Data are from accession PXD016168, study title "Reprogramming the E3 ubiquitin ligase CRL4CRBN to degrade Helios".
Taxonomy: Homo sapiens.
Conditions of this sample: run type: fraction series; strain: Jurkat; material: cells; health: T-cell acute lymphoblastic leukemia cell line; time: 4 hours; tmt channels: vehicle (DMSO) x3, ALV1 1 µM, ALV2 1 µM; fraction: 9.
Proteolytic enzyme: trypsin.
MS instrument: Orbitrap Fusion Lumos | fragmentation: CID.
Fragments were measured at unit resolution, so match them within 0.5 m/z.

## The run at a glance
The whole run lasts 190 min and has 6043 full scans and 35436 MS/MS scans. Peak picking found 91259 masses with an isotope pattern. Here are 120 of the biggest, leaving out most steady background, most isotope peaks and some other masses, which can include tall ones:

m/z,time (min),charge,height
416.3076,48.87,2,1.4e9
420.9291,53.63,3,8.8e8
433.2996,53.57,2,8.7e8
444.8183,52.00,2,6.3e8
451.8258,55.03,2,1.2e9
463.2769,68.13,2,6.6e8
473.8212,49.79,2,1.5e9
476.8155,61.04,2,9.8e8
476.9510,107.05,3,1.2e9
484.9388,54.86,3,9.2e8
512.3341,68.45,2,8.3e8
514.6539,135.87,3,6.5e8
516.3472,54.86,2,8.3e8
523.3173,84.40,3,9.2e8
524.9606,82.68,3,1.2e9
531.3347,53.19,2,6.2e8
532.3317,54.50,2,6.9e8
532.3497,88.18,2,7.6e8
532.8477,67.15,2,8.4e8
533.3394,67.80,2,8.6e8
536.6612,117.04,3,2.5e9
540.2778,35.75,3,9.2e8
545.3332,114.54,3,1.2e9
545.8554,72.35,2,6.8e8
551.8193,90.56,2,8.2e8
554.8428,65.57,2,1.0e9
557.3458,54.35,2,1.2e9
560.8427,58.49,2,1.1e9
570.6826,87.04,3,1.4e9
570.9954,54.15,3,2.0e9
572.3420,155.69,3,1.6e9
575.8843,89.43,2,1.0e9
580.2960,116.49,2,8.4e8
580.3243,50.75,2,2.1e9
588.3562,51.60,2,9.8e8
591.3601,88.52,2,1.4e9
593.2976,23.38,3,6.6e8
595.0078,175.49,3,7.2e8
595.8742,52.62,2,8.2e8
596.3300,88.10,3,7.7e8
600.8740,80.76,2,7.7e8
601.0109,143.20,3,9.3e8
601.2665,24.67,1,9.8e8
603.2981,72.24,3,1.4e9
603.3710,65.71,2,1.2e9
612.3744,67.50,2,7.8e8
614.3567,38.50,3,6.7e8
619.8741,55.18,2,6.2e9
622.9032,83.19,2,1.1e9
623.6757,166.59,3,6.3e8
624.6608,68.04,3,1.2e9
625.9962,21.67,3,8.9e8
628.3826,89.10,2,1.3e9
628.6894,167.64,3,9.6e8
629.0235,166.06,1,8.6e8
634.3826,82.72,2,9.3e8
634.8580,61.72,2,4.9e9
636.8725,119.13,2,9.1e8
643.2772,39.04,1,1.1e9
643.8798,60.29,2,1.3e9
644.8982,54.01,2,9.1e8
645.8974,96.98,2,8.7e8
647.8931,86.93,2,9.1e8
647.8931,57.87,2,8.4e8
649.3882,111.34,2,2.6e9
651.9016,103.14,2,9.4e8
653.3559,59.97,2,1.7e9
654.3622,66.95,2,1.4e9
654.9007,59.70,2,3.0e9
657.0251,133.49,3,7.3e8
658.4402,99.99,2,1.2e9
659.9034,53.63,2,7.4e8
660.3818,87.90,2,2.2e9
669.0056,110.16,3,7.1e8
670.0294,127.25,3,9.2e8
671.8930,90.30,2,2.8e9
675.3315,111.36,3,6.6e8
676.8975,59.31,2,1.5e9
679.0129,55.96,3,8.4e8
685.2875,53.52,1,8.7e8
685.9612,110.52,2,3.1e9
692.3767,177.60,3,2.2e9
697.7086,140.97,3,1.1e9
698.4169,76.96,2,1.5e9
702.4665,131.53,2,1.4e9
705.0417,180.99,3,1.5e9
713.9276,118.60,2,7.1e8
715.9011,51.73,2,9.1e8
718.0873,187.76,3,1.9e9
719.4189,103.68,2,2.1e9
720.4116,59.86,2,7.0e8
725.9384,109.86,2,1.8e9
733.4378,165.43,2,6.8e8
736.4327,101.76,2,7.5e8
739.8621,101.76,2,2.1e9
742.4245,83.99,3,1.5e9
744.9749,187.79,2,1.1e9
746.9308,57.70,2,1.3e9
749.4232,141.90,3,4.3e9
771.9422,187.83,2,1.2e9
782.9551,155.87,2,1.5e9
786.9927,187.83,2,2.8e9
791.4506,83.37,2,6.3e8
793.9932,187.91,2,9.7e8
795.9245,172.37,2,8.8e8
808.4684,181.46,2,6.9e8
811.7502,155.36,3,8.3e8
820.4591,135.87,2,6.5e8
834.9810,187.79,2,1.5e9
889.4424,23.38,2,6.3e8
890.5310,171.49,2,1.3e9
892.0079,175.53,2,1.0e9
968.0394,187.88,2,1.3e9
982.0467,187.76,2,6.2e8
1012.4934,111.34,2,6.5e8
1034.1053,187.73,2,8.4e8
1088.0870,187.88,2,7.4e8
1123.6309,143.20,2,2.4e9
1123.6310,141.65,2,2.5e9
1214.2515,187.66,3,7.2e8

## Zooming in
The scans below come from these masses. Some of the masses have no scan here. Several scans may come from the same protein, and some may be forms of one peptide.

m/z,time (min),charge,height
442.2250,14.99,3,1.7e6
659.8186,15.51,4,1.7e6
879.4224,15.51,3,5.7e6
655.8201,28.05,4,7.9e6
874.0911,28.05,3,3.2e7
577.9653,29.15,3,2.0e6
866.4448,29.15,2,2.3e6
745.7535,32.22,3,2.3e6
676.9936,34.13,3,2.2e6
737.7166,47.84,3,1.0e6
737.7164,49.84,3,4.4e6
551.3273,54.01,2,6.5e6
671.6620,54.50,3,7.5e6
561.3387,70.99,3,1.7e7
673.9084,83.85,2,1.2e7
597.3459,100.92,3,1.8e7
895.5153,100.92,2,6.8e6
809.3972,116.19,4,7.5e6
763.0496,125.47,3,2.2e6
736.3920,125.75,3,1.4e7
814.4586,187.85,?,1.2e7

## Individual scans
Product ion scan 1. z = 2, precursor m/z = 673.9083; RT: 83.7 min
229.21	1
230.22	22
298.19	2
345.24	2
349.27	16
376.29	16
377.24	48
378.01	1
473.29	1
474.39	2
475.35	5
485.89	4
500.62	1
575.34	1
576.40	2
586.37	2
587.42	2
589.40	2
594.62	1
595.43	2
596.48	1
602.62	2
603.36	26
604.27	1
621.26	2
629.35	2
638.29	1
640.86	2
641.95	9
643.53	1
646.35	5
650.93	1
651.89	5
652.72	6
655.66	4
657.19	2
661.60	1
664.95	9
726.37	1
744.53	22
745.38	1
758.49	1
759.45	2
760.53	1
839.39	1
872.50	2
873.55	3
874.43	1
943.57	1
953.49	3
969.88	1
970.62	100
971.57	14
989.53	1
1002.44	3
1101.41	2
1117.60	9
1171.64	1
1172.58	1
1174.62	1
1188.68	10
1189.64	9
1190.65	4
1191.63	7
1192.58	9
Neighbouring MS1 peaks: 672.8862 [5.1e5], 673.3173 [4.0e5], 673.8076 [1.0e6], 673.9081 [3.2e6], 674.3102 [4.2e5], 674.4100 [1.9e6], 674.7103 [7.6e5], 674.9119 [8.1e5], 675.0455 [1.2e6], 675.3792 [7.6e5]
Putative peptide: (tmt)-FPEAPTVK(tmt), 98%
From: Importin-13 (IPO13, O94829)
Marked peaks: 970.62 (y7), 377.24 (b1), 603.36 (b3), 744.53 (y5), 376.29 (y1), 349.27 (a1), 971.57 (b7), 664.95 (prec-H2O 2+), 646.35 (a4), 475.35 (y2), 485.89 (y7 2+), 873.55 (y6), 872.50 (b6), 604.27 (b3 isotope), 874.43 (y6 isotope), 745.38 (y5 isotope)

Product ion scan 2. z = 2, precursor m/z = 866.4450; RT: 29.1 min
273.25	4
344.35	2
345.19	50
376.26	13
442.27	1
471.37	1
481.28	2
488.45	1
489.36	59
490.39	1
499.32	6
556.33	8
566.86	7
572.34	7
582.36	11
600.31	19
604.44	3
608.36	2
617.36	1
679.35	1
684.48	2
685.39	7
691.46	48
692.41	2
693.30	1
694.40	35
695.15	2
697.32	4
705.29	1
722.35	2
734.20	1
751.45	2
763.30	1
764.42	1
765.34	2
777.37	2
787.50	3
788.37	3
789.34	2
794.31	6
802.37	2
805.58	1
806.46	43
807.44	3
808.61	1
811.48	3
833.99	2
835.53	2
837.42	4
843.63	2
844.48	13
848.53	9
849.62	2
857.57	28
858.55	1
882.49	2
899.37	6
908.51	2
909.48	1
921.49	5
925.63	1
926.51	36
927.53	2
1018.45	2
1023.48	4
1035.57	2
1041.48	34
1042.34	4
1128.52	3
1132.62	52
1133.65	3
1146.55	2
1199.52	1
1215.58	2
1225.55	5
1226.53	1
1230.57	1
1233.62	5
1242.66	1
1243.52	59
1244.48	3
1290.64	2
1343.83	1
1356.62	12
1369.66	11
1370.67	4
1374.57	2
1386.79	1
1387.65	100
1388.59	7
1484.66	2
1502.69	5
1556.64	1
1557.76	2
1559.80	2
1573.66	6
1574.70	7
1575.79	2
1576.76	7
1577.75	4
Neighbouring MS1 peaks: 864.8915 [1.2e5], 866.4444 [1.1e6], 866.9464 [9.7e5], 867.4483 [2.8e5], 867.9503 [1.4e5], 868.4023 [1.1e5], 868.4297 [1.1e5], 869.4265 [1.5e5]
Putative peptide: (tmt)-DPGTPNDDSDIK(tmt), 99%
From: B-cell CLL/lymphoma 9 protein (BCL9, O00512)
Marked peaks: 1387.65 (y11), 489.36 (y2), 1243.52 (b10), 1132.62 (y8), 345.19 (b1), 691.46 (y4), 806.46 (y5), 926.51 (b7), 694.40 (y11 2+), 1041.48 (b8), 857.57 (prec-H2O 2+), 600.31 (b4), 376.26 (y1), 1356.62 (b11), 582.36 (b4-H2O), 1369.66 (y11-H2O), 566.86 (y8 2+), 1388.59 (y11 isotope), 685.39 (y11-H2O 2+), 572.34 (a4), 794.31 (b6-NH3), 499.32 (b3), 921.49 (y6), 1233.62 (y9), 1225.55 (b10-H2O), 1042.34 (b8 isotope), 1023.48 (b8-H2O), 697.32 (b5), 1244.48 (b10 isotope), 604.44 (y3), 788.37 (y5-H2O), 1133.65 (y8 isotope), 811.48 (b6), 807.44 (y5 isotope), 1128.52 (b9), 608.36 (y9-H2O 2+), 1035.57 (y7), 692.41 (y4 isotope), 927.53 (b7 isotope), 490.39 (y2 isotope)

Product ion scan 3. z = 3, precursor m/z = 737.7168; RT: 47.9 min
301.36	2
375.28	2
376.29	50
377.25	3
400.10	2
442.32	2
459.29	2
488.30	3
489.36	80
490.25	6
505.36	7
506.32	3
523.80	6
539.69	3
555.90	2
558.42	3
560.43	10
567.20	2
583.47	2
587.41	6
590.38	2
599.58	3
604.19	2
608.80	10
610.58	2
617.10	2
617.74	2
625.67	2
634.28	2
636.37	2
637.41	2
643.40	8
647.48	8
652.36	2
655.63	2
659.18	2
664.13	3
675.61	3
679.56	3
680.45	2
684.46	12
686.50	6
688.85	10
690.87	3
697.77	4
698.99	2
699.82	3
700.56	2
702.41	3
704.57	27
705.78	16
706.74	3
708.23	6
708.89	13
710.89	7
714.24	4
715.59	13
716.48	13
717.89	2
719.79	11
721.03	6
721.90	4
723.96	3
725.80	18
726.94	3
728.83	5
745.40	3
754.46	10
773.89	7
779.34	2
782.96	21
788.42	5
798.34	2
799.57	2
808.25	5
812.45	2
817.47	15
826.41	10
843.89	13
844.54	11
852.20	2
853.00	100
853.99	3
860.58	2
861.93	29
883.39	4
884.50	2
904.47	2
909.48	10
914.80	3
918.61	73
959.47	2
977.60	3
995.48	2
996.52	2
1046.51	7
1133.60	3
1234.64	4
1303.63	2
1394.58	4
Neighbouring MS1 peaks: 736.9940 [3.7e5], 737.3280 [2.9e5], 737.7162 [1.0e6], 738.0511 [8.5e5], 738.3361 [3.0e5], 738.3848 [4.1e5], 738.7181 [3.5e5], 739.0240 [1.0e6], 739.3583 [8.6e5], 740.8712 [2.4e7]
Putative peptide: (tmt)-ASAQQEN(deam)SSTC(cam)IGSAIK(tmt), 95%
From: CDKN2A-interacting protein (CDKN2AIP, Q9NXV6)
Marked peaks: 853.00 (b15-H2O 2+), 489.36 (y2), 918.61 (b16 2+), 376.29 (y1), 861.93 (b15 2+), 704.57 (y5), 782.96 (b13 2+), 817.47 (y6 or b14-H2O 2+), 684.46 (y11 2+), 844.54 (b6), 909.48 (b16-H2O 2+), 826.41 (b14 2+ or b6-H2O), 688.85 (b11-H2O 2+), 754.46 (b12 2+), 560.43 (y3), 608.80 (b10-H2O 2+), 647.48 (y4), 1046.51 (b8), 587.41 (b4), 523.80 (b8 2+), 490.25 (y2 isotope), 686.50 (y5-H2O), 1234.64 (b10), 1394.58 (b11), 977.60 (y7), 1133.60 (b9), 377.25 (y1 isotope), 959.47 (b7), 583.47 (y9 2+), 459.29 (b3)

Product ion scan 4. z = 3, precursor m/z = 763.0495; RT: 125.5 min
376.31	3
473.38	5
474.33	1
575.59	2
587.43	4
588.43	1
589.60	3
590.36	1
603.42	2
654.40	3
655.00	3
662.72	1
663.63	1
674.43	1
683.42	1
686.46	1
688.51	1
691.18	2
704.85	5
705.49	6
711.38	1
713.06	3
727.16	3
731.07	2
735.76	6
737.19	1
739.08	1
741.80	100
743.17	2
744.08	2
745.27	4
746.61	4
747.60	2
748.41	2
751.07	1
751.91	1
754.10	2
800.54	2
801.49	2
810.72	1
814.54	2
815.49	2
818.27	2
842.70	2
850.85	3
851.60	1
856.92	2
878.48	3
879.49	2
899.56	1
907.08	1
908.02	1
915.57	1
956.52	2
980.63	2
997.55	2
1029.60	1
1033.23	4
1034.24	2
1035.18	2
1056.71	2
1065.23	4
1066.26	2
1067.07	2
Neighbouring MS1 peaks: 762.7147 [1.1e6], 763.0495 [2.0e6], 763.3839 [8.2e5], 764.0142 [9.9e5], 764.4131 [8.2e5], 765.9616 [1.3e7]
Putative peptide: not identified

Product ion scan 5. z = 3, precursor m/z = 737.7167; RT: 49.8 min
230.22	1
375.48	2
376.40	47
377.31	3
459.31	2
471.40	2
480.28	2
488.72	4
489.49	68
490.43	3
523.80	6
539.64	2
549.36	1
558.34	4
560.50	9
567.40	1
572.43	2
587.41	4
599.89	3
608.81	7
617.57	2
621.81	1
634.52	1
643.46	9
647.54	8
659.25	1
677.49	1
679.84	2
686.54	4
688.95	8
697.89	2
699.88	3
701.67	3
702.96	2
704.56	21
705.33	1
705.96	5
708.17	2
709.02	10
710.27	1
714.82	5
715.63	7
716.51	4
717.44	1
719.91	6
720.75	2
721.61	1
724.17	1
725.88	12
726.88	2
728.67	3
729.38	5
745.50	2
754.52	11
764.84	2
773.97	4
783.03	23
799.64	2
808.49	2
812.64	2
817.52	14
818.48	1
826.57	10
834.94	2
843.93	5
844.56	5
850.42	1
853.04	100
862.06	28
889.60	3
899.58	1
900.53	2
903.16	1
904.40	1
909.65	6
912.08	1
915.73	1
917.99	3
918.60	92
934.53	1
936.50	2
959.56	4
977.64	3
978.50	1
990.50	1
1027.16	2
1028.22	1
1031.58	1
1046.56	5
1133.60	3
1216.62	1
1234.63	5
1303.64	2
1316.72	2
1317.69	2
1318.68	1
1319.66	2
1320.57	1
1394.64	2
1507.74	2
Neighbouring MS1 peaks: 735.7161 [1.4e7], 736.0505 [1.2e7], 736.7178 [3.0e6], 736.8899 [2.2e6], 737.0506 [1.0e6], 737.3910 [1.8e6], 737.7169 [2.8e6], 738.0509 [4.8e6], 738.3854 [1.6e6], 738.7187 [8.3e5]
The same precursor as scan 3, but 2 min later. Recurring here: that scan's b15 2+, b16 2+, y1, y2, y3, y4, y5 and y7.
Putative peptide: (tmt)-ASAQQEN(deam)SSTC(cam)IGSAIK(tmt), 95%
From: CDKN2A-interacting protein (CDKN2AIP, Q9NXV6)
Marked peaks: 853.04 (b15-H2O 2+), 918.60 (b16 2+), 489.49 (y2), 376.40 (y1), 862.06 (b15 2+), 783.03 (b13 2+), 704.56 (y5), 817.52 (y6 or b14-H2O 2+), 754.52 (b12 2+), 826.57 (b6-H2O or b14 2+), 560.50 (y3), 647.54 (y4), 688.95 (b11-H2O 2+), 715.63 (b5), 909.65 (b16-H2O 2+), 523.80 (b8 2+), 1046.56 (b8), 844.56 (b6), 1234.63 (b10), 587.41 (b4), 773.97 (b13-H2O 2+), 716.51 (b5 isotope), 959.56 (b7), 686.54 (y5-H2O), 558.34 (b9-H2O 2+), 977.64 (y7), 1133.60 (b9), 490.43 (y2 isotope), 377.31 (y1 isotope), 1394.64 (b11), 459.31 (b3), 978.50 (y7 isotope)

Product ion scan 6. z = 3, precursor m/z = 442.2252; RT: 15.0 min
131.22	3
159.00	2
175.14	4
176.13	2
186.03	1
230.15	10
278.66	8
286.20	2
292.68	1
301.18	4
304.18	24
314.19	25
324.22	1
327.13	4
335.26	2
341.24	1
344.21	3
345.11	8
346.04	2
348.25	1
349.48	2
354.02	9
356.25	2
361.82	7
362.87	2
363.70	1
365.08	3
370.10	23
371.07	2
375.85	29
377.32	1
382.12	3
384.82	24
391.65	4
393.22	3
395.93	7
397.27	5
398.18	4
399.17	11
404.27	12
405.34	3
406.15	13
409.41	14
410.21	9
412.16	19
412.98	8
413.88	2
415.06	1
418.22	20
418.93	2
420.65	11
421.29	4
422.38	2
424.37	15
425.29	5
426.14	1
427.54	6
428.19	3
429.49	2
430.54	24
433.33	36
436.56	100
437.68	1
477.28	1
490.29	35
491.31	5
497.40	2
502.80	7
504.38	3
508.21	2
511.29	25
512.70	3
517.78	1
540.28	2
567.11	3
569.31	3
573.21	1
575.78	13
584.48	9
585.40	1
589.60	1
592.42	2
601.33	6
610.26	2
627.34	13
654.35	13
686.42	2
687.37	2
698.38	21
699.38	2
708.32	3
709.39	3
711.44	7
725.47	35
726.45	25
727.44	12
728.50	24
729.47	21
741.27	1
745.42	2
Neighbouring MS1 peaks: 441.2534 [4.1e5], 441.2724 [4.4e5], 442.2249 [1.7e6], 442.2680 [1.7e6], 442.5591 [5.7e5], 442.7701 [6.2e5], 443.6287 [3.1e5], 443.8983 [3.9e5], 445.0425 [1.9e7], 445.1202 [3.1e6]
Putative peptide: (tmt)-APWNHGEER, 99%
From: YLP motif-containing protein 1 (YLPM1, P49750)
Marked peaks: 436.56 (prec-H2O 3+), 433.33 (y3), 490.29 (y4), 314.19 (y5 2+), 511.29 (b7 2+), 304.18 (y2), 698.38 (b4), 418.22 (b5 2+), 409.41 (b5-H2O 2+), 627.34 (y5), 575.78 (b8 2+), 584.48 (b3), 491.31 (y4 isotope), 175.14 (y1), 301.18 (b1), 699.38 (b4 isotope), 585.40 (b3 isotope)

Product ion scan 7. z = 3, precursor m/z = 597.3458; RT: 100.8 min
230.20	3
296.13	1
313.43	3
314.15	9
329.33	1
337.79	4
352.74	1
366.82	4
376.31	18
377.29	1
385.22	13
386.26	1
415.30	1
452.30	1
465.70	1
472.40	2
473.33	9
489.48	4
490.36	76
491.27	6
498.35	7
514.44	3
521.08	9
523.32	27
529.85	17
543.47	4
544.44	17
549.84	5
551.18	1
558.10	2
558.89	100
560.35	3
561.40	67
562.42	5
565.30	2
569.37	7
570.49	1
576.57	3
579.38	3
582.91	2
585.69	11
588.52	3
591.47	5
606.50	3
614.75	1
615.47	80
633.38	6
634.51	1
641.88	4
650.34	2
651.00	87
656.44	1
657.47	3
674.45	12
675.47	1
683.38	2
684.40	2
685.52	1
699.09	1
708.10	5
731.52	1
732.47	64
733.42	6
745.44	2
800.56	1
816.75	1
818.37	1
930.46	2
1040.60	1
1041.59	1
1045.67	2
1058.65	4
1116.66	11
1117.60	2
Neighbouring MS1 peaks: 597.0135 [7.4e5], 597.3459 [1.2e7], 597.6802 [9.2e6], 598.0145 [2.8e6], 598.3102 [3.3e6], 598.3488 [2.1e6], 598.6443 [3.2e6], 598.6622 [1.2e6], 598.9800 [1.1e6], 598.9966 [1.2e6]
Putative peptide: (tmt)-FQQVPTDALANK(tmt), 99%
From: La-related protein 1 (LARP1, Q6PKG0)
Marked peaks: 558.89 (b8 2+), 651.00 (b10 2+), 615.47 (b9 2+), 490.36 (y2), 561.40 (y3), 732.47 (b4), 523.32 (b7 2+), 376.31 (y1), 544.44 (y3-NH3), 529.85 (y8 2+), 674.45 (y4), 1116.66 (b8), 473.33 (y2-NH3), 521.08 (y8-H2O 2+), 733.42 (b4 isotope), 491.27 (y2 isotope), 633.38 (b3), 562.42 (y3 isotope), 549.84 (b8-H2O 2+), 1058.65 (y8), 543.47 (y3-H2O), 641.88 (b10-H2O 2+), 337.79 (y4 2+), 657.47 (y4-NH3), 514.44 (b7-H2O 2+), 606.50 (b9-H2O 2+), 579.38 (y9 2+), 1045.67 (b7), 745.44 (y5), 1117.60 (b8 isotope), 675.47 (y4 isotope), 634.51 (b3 isotope)

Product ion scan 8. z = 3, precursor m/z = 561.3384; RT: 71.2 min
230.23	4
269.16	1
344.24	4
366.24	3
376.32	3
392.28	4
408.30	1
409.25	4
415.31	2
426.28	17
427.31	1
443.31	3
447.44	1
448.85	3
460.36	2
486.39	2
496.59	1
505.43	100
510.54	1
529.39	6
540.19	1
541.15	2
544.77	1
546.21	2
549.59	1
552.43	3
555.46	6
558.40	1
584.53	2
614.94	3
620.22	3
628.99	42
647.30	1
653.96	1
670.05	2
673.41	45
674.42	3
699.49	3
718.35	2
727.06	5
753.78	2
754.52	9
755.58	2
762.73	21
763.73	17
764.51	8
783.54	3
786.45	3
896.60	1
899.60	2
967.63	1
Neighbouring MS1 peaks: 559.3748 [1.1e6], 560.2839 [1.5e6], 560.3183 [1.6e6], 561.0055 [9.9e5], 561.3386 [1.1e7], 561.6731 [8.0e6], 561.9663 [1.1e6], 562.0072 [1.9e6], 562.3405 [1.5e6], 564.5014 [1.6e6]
Putative peptide: (tmt)-NVDDILK(tmt)PPGR, 99%
From: YLP motif-containing protein 1 (YLPM1, P49750)
Marked peaks: 505.43 (y7 2+), 673.41 (b4), 628.99 (b7 2+), 426.28 (y4), 754.52 (b10 2+), 409.25 (y4-NH3), 344.24 (b1), 392.28 (y5 2+), 448.85 (y6 2+), 674.42 (b4 isotope), 443.31 (b2), 783.54 (y5), 786.45 (b5), 670.05 (y10 2+), 427.31 (y4 isotope), 896.60 (y6)

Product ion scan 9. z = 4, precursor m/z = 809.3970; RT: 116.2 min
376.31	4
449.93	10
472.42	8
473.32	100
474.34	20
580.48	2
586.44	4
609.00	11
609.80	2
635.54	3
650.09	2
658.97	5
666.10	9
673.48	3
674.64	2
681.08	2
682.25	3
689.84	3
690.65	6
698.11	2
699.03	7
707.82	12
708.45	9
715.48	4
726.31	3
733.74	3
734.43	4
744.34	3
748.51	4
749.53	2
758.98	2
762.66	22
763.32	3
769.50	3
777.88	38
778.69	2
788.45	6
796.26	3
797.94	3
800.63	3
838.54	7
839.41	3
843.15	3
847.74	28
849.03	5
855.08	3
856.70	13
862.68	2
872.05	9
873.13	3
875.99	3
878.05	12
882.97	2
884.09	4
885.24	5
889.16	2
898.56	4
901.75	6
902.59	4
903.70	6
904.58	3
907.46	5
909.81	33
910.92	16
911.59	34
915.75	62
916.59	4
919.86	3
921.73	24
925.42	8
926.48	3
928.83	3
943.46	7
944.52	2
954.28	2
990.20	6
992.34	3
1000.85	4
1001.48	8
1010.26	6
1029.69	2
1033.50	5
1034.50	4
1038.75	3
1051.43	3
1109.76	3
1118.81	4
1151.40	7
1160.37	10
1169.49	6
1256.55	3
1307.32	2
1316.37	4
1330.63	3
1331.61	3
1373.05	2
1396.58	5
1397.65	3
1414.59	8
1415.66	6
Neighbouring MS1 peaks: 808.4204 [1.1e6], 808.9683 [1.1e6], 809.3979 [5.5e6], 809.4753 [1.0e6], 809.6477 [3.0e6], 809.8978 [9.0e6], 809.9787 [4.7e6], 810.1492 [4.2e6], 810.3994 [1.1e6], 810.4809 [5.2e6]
Putative peptide: (tmt)-TAS(ph)ISSSPSEGTPTVGSYGC(cam)TPQSLPK(tmt), 55% / (tmt)-TASISSS(ph)PSEGTPTVGSYGC(cam)TPQSLPK(tmt), 15% / (tmt)-TASIS(ph)SSPSEGTPTVGSYGC(cam)TPQSLPK(tmt), 15% / (tmt)-T(ph)ASISSSPSEGTPTVGSYGC(cam)TPQSLPK(tmt), 10%
The peaks do not settle the modification site.
From: La-related protein 1 (LARP1, Q6PKG0)
Marked peaks, assuming the first: 473.32 (y2), 847.74 (b15-H2O 2+), 762.66 (y12 2+), 474.34 (y2 isotope), 856.70 (b15 2+), 707.82 (b13-H3PO4 2+ or b12 2+), 609.00 (y9 2+), 449.93 (y6 2+), 1414.59 (b12), 943.46 (b7), 1415.66 (b12 isotope), 898.56 (y6), 376.31 (y1), 586.44 (y3), 673.48 (y4), 1256.55 (b10), 769.50 (b5), 682.25 (b4), 944.52 (b7 isotope)

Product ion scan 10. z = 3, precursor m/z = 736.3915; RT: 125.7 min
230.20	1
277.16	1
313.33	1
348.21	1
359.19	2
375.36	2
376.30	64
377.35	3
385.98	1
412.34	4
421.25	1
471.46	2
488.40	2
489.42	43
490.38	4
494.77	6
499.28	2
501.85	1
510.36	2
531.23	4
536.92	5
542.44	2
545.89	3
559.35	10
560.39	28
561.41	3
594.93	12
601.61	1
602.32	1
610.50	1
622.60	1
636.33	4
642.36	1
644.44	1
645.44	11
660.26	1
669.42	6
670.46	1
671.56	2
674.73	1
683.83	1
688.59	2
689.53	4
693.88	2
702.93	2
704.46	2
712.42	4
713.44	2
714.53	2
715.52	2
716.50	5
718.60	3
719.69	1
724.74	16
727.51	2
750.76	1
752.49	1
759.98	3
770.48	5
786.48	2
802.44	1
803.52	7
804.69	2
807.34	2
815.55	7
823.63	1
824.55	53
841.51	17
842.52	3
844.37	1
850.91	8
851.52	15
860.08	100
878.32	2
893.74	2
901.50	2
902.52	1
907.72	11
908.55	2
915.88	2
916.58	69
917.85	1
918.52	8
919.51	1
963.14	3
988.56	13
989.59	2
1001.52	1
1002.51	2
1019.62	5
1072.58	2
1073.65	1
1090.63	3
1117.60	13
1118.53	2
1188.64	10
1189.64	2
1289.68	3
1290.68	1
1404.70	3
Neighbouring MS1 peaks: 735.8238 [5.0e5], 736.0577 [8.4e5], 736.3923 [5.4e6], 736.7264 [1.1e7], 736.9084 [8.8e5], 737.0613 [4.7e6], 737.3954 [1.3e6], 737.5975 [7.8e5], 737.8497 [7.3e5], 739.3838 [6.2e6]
Putative peptide: (tmt)-GPDGLTAFEATDNQAIK(tmt) with an M+1 precursor, 90%
From: Myotrophin (MTPN, P58546)
Marked peaks: 376.30 (y1), 489.42 (y2), 560.39 (y3), 841.51 (b7), 988.56 (b8), 1117.60 (b9), 594.93 (b10 2+), 645.44 (b11 2+), 559.35 (b9 2+), 1188.64 (b10), 850.91 (b15-H2O 2+ or b15-NH3 2+), 669.42 (b5), 494.77 (b8 2+), 770.48 (b6), 636.33 (b11-H2O 2+), 490.38 (y2 isotope), 1404.70 (b12), 759.98 (b13 2+), 1289.68 (b11), 377.35 (y1 isotope), 561.41 (y3 isotope), 842.52 (b7 isotope), 1118.53 (b9 isotope), 542.44 (y3-H2O), 702.93 (b12 2+), 693.88 (b12-H2O 2+), 499.28 (b3), 1189.64 (b10 isotope), 989.59 (b8 isotope), 1290.68 (b11 isotope)

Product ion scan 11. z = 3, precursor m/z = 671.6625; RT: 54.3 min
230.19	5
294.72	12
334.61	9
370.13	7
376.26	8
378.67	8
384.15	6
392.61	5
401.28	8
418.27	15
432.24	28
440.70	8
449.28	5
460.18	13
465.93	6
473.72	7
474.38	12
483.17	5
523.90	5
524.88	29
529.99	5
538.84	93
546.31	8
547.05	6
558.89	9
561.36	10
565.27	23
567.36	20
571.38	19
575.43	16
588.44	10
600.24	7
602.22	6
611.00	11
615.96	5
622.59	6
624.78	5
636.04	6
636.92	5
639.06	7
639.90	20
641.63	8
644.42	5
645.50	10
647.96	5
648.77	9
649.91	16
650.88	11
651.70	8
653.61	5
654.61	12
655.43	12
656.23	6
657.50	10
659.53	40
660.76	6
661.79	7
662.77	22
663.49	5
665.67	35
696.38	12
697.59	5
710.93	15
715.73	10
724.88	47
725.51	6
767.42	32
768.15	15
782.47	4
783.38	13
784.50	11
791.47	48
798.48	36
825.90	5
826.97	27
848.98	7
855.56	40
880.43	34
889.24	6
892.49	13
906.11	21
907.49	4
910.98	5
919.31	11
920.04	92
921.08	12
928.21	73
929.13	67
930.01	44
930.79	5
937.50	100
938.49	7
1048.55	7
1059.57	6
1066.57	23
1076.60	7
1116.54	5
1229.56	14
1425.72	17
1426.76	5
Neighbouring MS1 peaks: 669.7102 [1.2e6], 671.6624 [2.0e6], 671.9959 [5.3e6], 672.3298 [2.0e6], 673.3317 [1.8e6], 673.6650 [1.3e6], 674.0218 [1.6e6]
Putative peptide: (tmt)-SDRPVYEGPSMFGGER, 99%
From: YLP motif-containing protein 1 (YLPM1, P49750)
Marked peaks: 937.50 (y9), 538.84 (b7 2+), 920.04 (b15 2+), 791.47 (y14 2+), 724.88 (b11 2+), 659.53 (b10 2+), 855.56 (b14 2+), 798.48 (b12 2+), 665.67 (prec-H2O 3+), 880.43 (y8), 767.42 (b5-NH3), 524.88 (y10-H2O 2+), 432.24 (b2), 826.97 (b13 2+), 565.27 (y5), 1066.57 (y10), 567.36 (b8 2+), 571.38 (b3-NH3), 1425.72 (y13), 418.27 (y4), 1229.56 (y11), 783.38 (y7), 294.72 (b3 2+), 474.38 (b6 2+), 696.38 (y6), 588.44 (b3), 440.70 (y8 2+), 401.28 (y4-NH3), 1076.60 (b7), 938.49 (y9 isotope), 848.98 (y15 2+), 1059.57 (b7-NH3), 615.96 (b9 2+), 1426.76 (y13 isotope), 910.98 (b15-H2O 2+), 1116.54 (b8-NH3)

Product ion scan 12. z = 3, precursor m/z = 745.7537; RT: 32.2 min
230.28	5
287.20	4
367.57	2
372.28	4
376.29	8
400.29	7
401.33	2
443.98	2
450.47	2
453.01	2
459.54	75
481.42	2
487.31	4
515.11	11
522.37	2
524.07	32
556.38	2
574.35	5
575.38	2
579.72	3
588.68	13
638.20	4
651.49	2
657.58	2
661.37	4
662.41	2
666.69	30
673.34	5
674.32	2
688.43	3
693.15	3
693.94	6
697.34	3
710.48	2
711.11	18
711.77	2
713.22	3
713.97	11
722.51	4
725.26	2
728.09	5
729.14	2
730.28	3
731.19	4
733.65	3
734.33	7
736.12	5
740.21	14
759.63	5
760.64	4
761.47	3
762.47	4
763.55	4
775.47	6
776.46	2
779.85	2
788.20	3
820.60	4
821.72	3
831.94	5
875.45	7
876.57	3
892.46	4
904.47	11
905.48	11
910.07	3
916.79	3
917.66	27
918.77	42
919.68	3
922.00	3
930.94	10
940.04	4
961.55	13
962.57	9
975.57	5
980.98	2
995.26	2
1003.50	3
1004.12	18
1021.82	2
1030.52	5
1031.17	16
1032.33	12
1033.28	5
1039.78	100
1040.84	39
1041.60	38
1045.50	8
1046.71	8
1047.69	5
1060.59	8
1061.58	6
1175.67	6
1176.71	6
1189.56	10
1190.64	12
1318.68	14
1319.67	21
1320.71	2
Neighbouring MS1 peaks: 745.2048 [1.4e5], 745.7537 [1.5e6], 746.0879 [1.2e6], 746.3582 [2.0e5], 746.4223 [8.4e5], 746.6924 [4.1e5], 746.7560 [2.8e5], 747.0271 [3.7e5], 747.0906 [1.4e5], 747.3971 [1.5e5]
Putative peptide: (tmt)-GISSSNEGVEEPSK(tmt)K(tmt), 99%
From: CDKN2A-interacting protein (CDKN2AIP, Q9NXV6)
Marked peaks: 459.54 (y4 2+), 918.77 (y13 2+), 524.07 (y5 2+), 666.69 (y8 2+), 917.66 (y4), 1318.68 (b11), 961.55 (b8), 588.68 (y6 2+), 904.47 (b7), 1189.56 (b10), 930.94 (b14 2+), 962.57 (b8 isotope), 1060.59 (b9), 376.29 (y1), 1046.71 (y5), 400.29 (b2), 1175.67 (y6), 775.47 (b6), 1061.58 (b9 isotope), 574.35 (b4), 1047.69 (y5 isotope), 661.37 (b5), 287.20 (b1), 487.31 (b3), 372.28 (a2), 820.60 (y3), 733.65 (y2), 575.38 (b4 isotope), 776.46 (b6 isotope), 662.41 (b5 isotope), 401.33 (b2 isotope)

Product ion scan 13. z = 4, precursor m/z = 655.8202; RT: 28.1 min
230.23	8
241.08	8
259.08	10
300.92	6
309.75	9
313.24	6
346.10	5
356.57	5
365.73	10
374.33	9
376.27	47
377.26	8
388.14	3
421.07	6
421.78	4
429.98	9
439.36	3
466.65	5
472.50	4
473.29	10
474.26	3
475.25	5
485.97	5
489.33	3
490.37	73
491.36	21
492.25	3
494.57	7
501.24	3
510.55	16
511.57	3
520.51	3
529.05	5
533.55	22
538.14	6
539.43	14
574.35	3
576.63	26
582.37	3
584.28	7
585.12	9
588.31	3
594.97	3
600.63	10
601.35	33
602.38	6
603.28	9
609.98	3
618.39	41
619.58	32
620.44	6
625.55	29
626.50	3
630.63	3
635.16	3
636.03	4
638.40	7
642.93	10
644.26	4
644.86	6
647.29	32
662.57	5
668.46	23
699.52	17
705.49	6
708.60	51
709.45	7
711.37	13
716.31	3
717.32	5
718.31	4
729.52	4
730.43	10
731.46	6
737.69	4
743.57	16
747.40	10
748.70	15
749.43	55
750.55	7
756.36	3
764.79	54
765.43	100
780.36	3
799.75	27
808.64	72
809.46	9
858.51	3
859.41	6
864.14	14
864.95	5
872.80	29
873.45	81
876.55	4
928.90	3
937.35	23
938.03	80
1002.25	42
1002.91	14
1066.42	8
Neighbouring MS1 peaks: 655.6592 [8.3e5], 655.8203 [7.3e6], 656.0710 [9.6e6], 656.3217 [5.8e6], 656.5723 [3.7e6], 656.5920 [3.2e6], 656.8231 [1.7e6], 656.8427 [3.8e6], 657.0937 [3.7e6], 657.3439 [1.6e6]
Putative peptide: (tmt)-ETQTHENMSQLSEEEQNK(tmt), 99%
From: Kanadaptin (SLC4A1AP, Q9BWU0)
Marked peaks: 490.37 (y2), 808.64 (b12 2+), 764.79 (b11 2+), 708.60 (b10 2+), 376.27 (y1), 1002.25 (b15 2+), 618.39 (y3), 872.80 (b13 2+), 937.35 (b14 2+ or b6-H2O), 491.36 (y2 isotope), 699.52 (b10-H2O 2+), 864.14 (b13-H2O 2+), 730.43 (y4-NH3), 747.40 (y4), 473.29 (y2-NH3), 309.75 (y3 2+), 603.28 (y8 2+), 374.33 (y4 2+), 377.26 (y1 isotope), 731.46 (y4-NH3 isotope), 876.55 (y5), 588.31 (b3), 474.26 (y2-NH3 isotope), 858.51 (y5-H2O)

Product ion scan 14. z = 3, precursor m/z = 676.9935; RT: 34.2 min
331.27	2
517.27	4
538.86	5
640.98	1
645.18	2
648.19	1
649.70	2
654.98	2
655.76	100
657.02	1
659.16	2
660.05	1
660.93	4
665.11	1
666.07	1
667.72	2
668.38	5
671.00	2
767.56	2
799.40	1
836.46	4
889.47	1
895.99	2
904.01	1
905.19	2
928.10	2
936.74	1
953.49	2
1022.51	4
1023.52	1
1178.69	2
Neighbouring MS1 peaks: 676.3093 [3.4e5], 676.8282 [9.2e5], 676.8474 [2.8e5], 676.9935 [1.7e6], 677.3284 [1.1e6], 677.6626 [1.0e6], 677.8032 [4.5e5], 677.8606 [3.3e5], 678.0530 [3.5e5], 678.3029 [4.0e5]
Putative peptide: (tmt)-SDRPVYEGPSM(ox)FGGER, 90%
From: YLP motif-containing protein 1 (YLPM1, P49750)
Marked peaks: 668.38 (b4-NH3), 538.86 (b7 2+), 953.49 (y9)

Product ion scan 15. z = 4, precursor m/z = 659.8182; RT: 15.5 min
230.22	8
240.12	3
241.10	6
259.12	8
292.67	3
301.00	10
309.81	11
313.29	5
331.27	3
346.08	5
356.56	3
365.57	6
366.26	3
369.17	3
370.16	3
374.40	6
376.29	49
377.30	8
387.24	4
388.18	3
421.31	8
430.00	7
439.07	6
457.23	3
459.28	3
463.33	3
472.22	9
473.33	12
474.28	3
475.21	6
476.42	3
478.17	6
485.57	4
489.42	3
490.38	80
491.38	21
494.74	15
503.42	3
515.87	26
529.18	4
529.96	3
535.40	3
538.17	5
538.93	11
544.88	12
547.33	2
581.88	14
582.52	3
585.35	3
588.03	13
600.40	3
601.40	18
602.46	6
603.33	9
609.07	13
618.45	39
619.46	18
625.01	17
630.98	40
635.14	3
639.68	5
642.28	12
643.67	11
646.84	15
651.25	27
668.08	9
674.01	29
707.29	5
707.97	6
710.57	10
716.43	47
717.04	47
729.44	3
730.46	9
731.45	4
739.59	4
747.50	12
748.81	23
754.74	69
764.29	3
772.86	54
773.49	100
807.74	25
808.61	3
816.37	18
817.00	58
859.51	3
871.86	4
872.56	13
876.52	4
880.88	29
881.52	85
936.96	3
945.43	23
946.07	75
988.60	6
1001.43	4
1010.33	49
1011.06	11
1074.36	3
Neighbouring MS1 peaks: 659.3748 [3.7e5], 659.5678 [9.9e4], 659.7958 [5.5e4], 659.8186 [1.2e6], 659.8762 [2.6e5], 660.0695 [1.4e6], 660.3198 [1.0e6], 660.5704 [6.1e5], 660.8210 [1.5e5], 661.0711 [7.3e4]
Relative to scan 13, this peptide measures about 15.99 Da heavier. Recurring here: scan 13's y1, y2, y3, y3 2+, y4, y5 and y8 2+. Shifted by that mass, divided by the ion's charge: scan 13's b10 2+ to 716.43, b11 2+ to 772.86, b12 2+ to 816.37, b13 2+ to 880.88, b15 2+ to 1010.33.
Putative peptide: (tmt)-ETQTHENM(ox)SQLSEEEQNK(tmt), 99%
From: Kanadaptin (SLC4A1AP, Q9BWU0)
Marked peaks: 490.38 (y2), 772.86 (b11 2+), 1010.33 (b15 2+), 376.29 (y1), 716.43 (b10 2+), 618.45 (y3), 880.88 (b13 2+), 945.43 (b14 2+), 491.38 (y2 isotope), 816.37 (b12 2+), 601.40 (y3-NH3), 619.46 (y3 isotope), 609.07 (b8 2+), 473.33 (y2-NH3), 747.50 (y4), 309.81 (y3 2+), 603.33 (y8 2+), 730.46 (y4-NH3), 377.30 (y1 isotope), 602.46 (y3-NH3 isotope), 731.45 (y4-NH3 isotope), 876.52 (y5), 474.28 (y2-NH3 isotope), 331.27 (a1), 729.44 (y4-H2O)

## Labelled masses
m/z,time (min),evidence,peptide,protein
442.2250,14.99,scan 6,(tmt)-APWNHGEER,YLPM1
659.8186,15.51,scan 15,(tmt)-ETQTHENM(ox)SQLSEEEQNK(tmt),SLC4A1AP
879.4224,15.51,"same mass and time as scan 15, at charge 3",(tmt)-ETQTHENM(ox)SQLSEEEQNK(tmt),SLC4A1AP
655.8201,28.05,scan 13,(tmt)-ETQTHENMSQLSEEEQNK(tmt),SLC4A1AP
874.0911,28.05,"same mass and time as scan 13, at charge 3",(tmt)-ETQTHENMSQLSEEEQNK(tmt),SLC4A1AP
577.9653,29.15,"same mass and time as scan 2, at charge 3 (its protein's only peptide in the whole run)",(tmt)-DPGTPNDDSDIK(tmt),BCL9 (rests on one peptide)
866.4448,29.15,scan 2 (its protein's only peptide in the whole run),(tmt)-DPGTPNDDSDIK(tmt),BCL9 (rests on one peptide)
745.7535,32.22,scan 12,(tmt)-GISSSNEGVEEPSK(tmt)K(tmt),CDKN2AIP
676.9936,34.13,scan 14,(tmt)-SDRPVYEGPSM(ox)FGGER,YLPM1
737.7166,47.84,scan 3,(tmt)-ASAQQEN(deam)SSTC(cam)IGSAIK(tmt),CDKN2AIP
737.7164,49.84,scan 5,(tmt)-ASAQQEN(deam)SSTC(cam)IGSAIK(tmt),CDKN2AIP
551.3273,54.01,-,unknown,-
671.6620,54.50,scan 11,(tmt)-SDRPVYEGPSMFGGER,YLPM1
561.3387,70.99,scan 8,(tmt)-NVDDILK(tmt)PPGR,YLPM1
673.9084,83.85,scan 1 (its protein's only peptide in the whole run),(tmt)-FPEAPTVK(tmt),IPO13 (rests on one peptide)
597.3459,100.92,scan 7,(tmt)-FQQVPTDALANK(tmt),LARP1
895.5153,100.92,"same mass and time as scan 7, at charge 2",(tmt)-FQQVPTDALANK(tmt),LARP1
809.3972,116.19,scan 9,(tmt)-TAS(ph)ISSSPSEGTPTVGSYGC(cam)TPQSLPK(tmt) (site uncertain),LARP1
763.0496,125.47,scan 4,unknown,-
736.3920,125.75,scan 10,(tmt)-GPDGLTAFEATDNQAIK(tmt) with an M+1 precursor,MTPN
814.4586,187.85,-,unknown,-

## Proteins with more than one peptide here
- Scans 3, 5 and 12: 2 peptides of CDKN2A-interacting protein (CDKN2AIP, Q9NXV6). These scans cover residues 129-143 and 168-184 of its 580 residues.
- Scans 6, 8, 11 and 14: 3 peptides of YLP motif-containing protein 1 (YLPM1, P49750). These scans cover residues 1191-1199, 1770-1785 and 1818-1828 of its 2146 residues.
- Scans 7 and 9: 2 peptides of La-related protein 1 (LARP1, Q6PKG0). These scans cover residues 742-753 and 845-871 of its 1096 residues.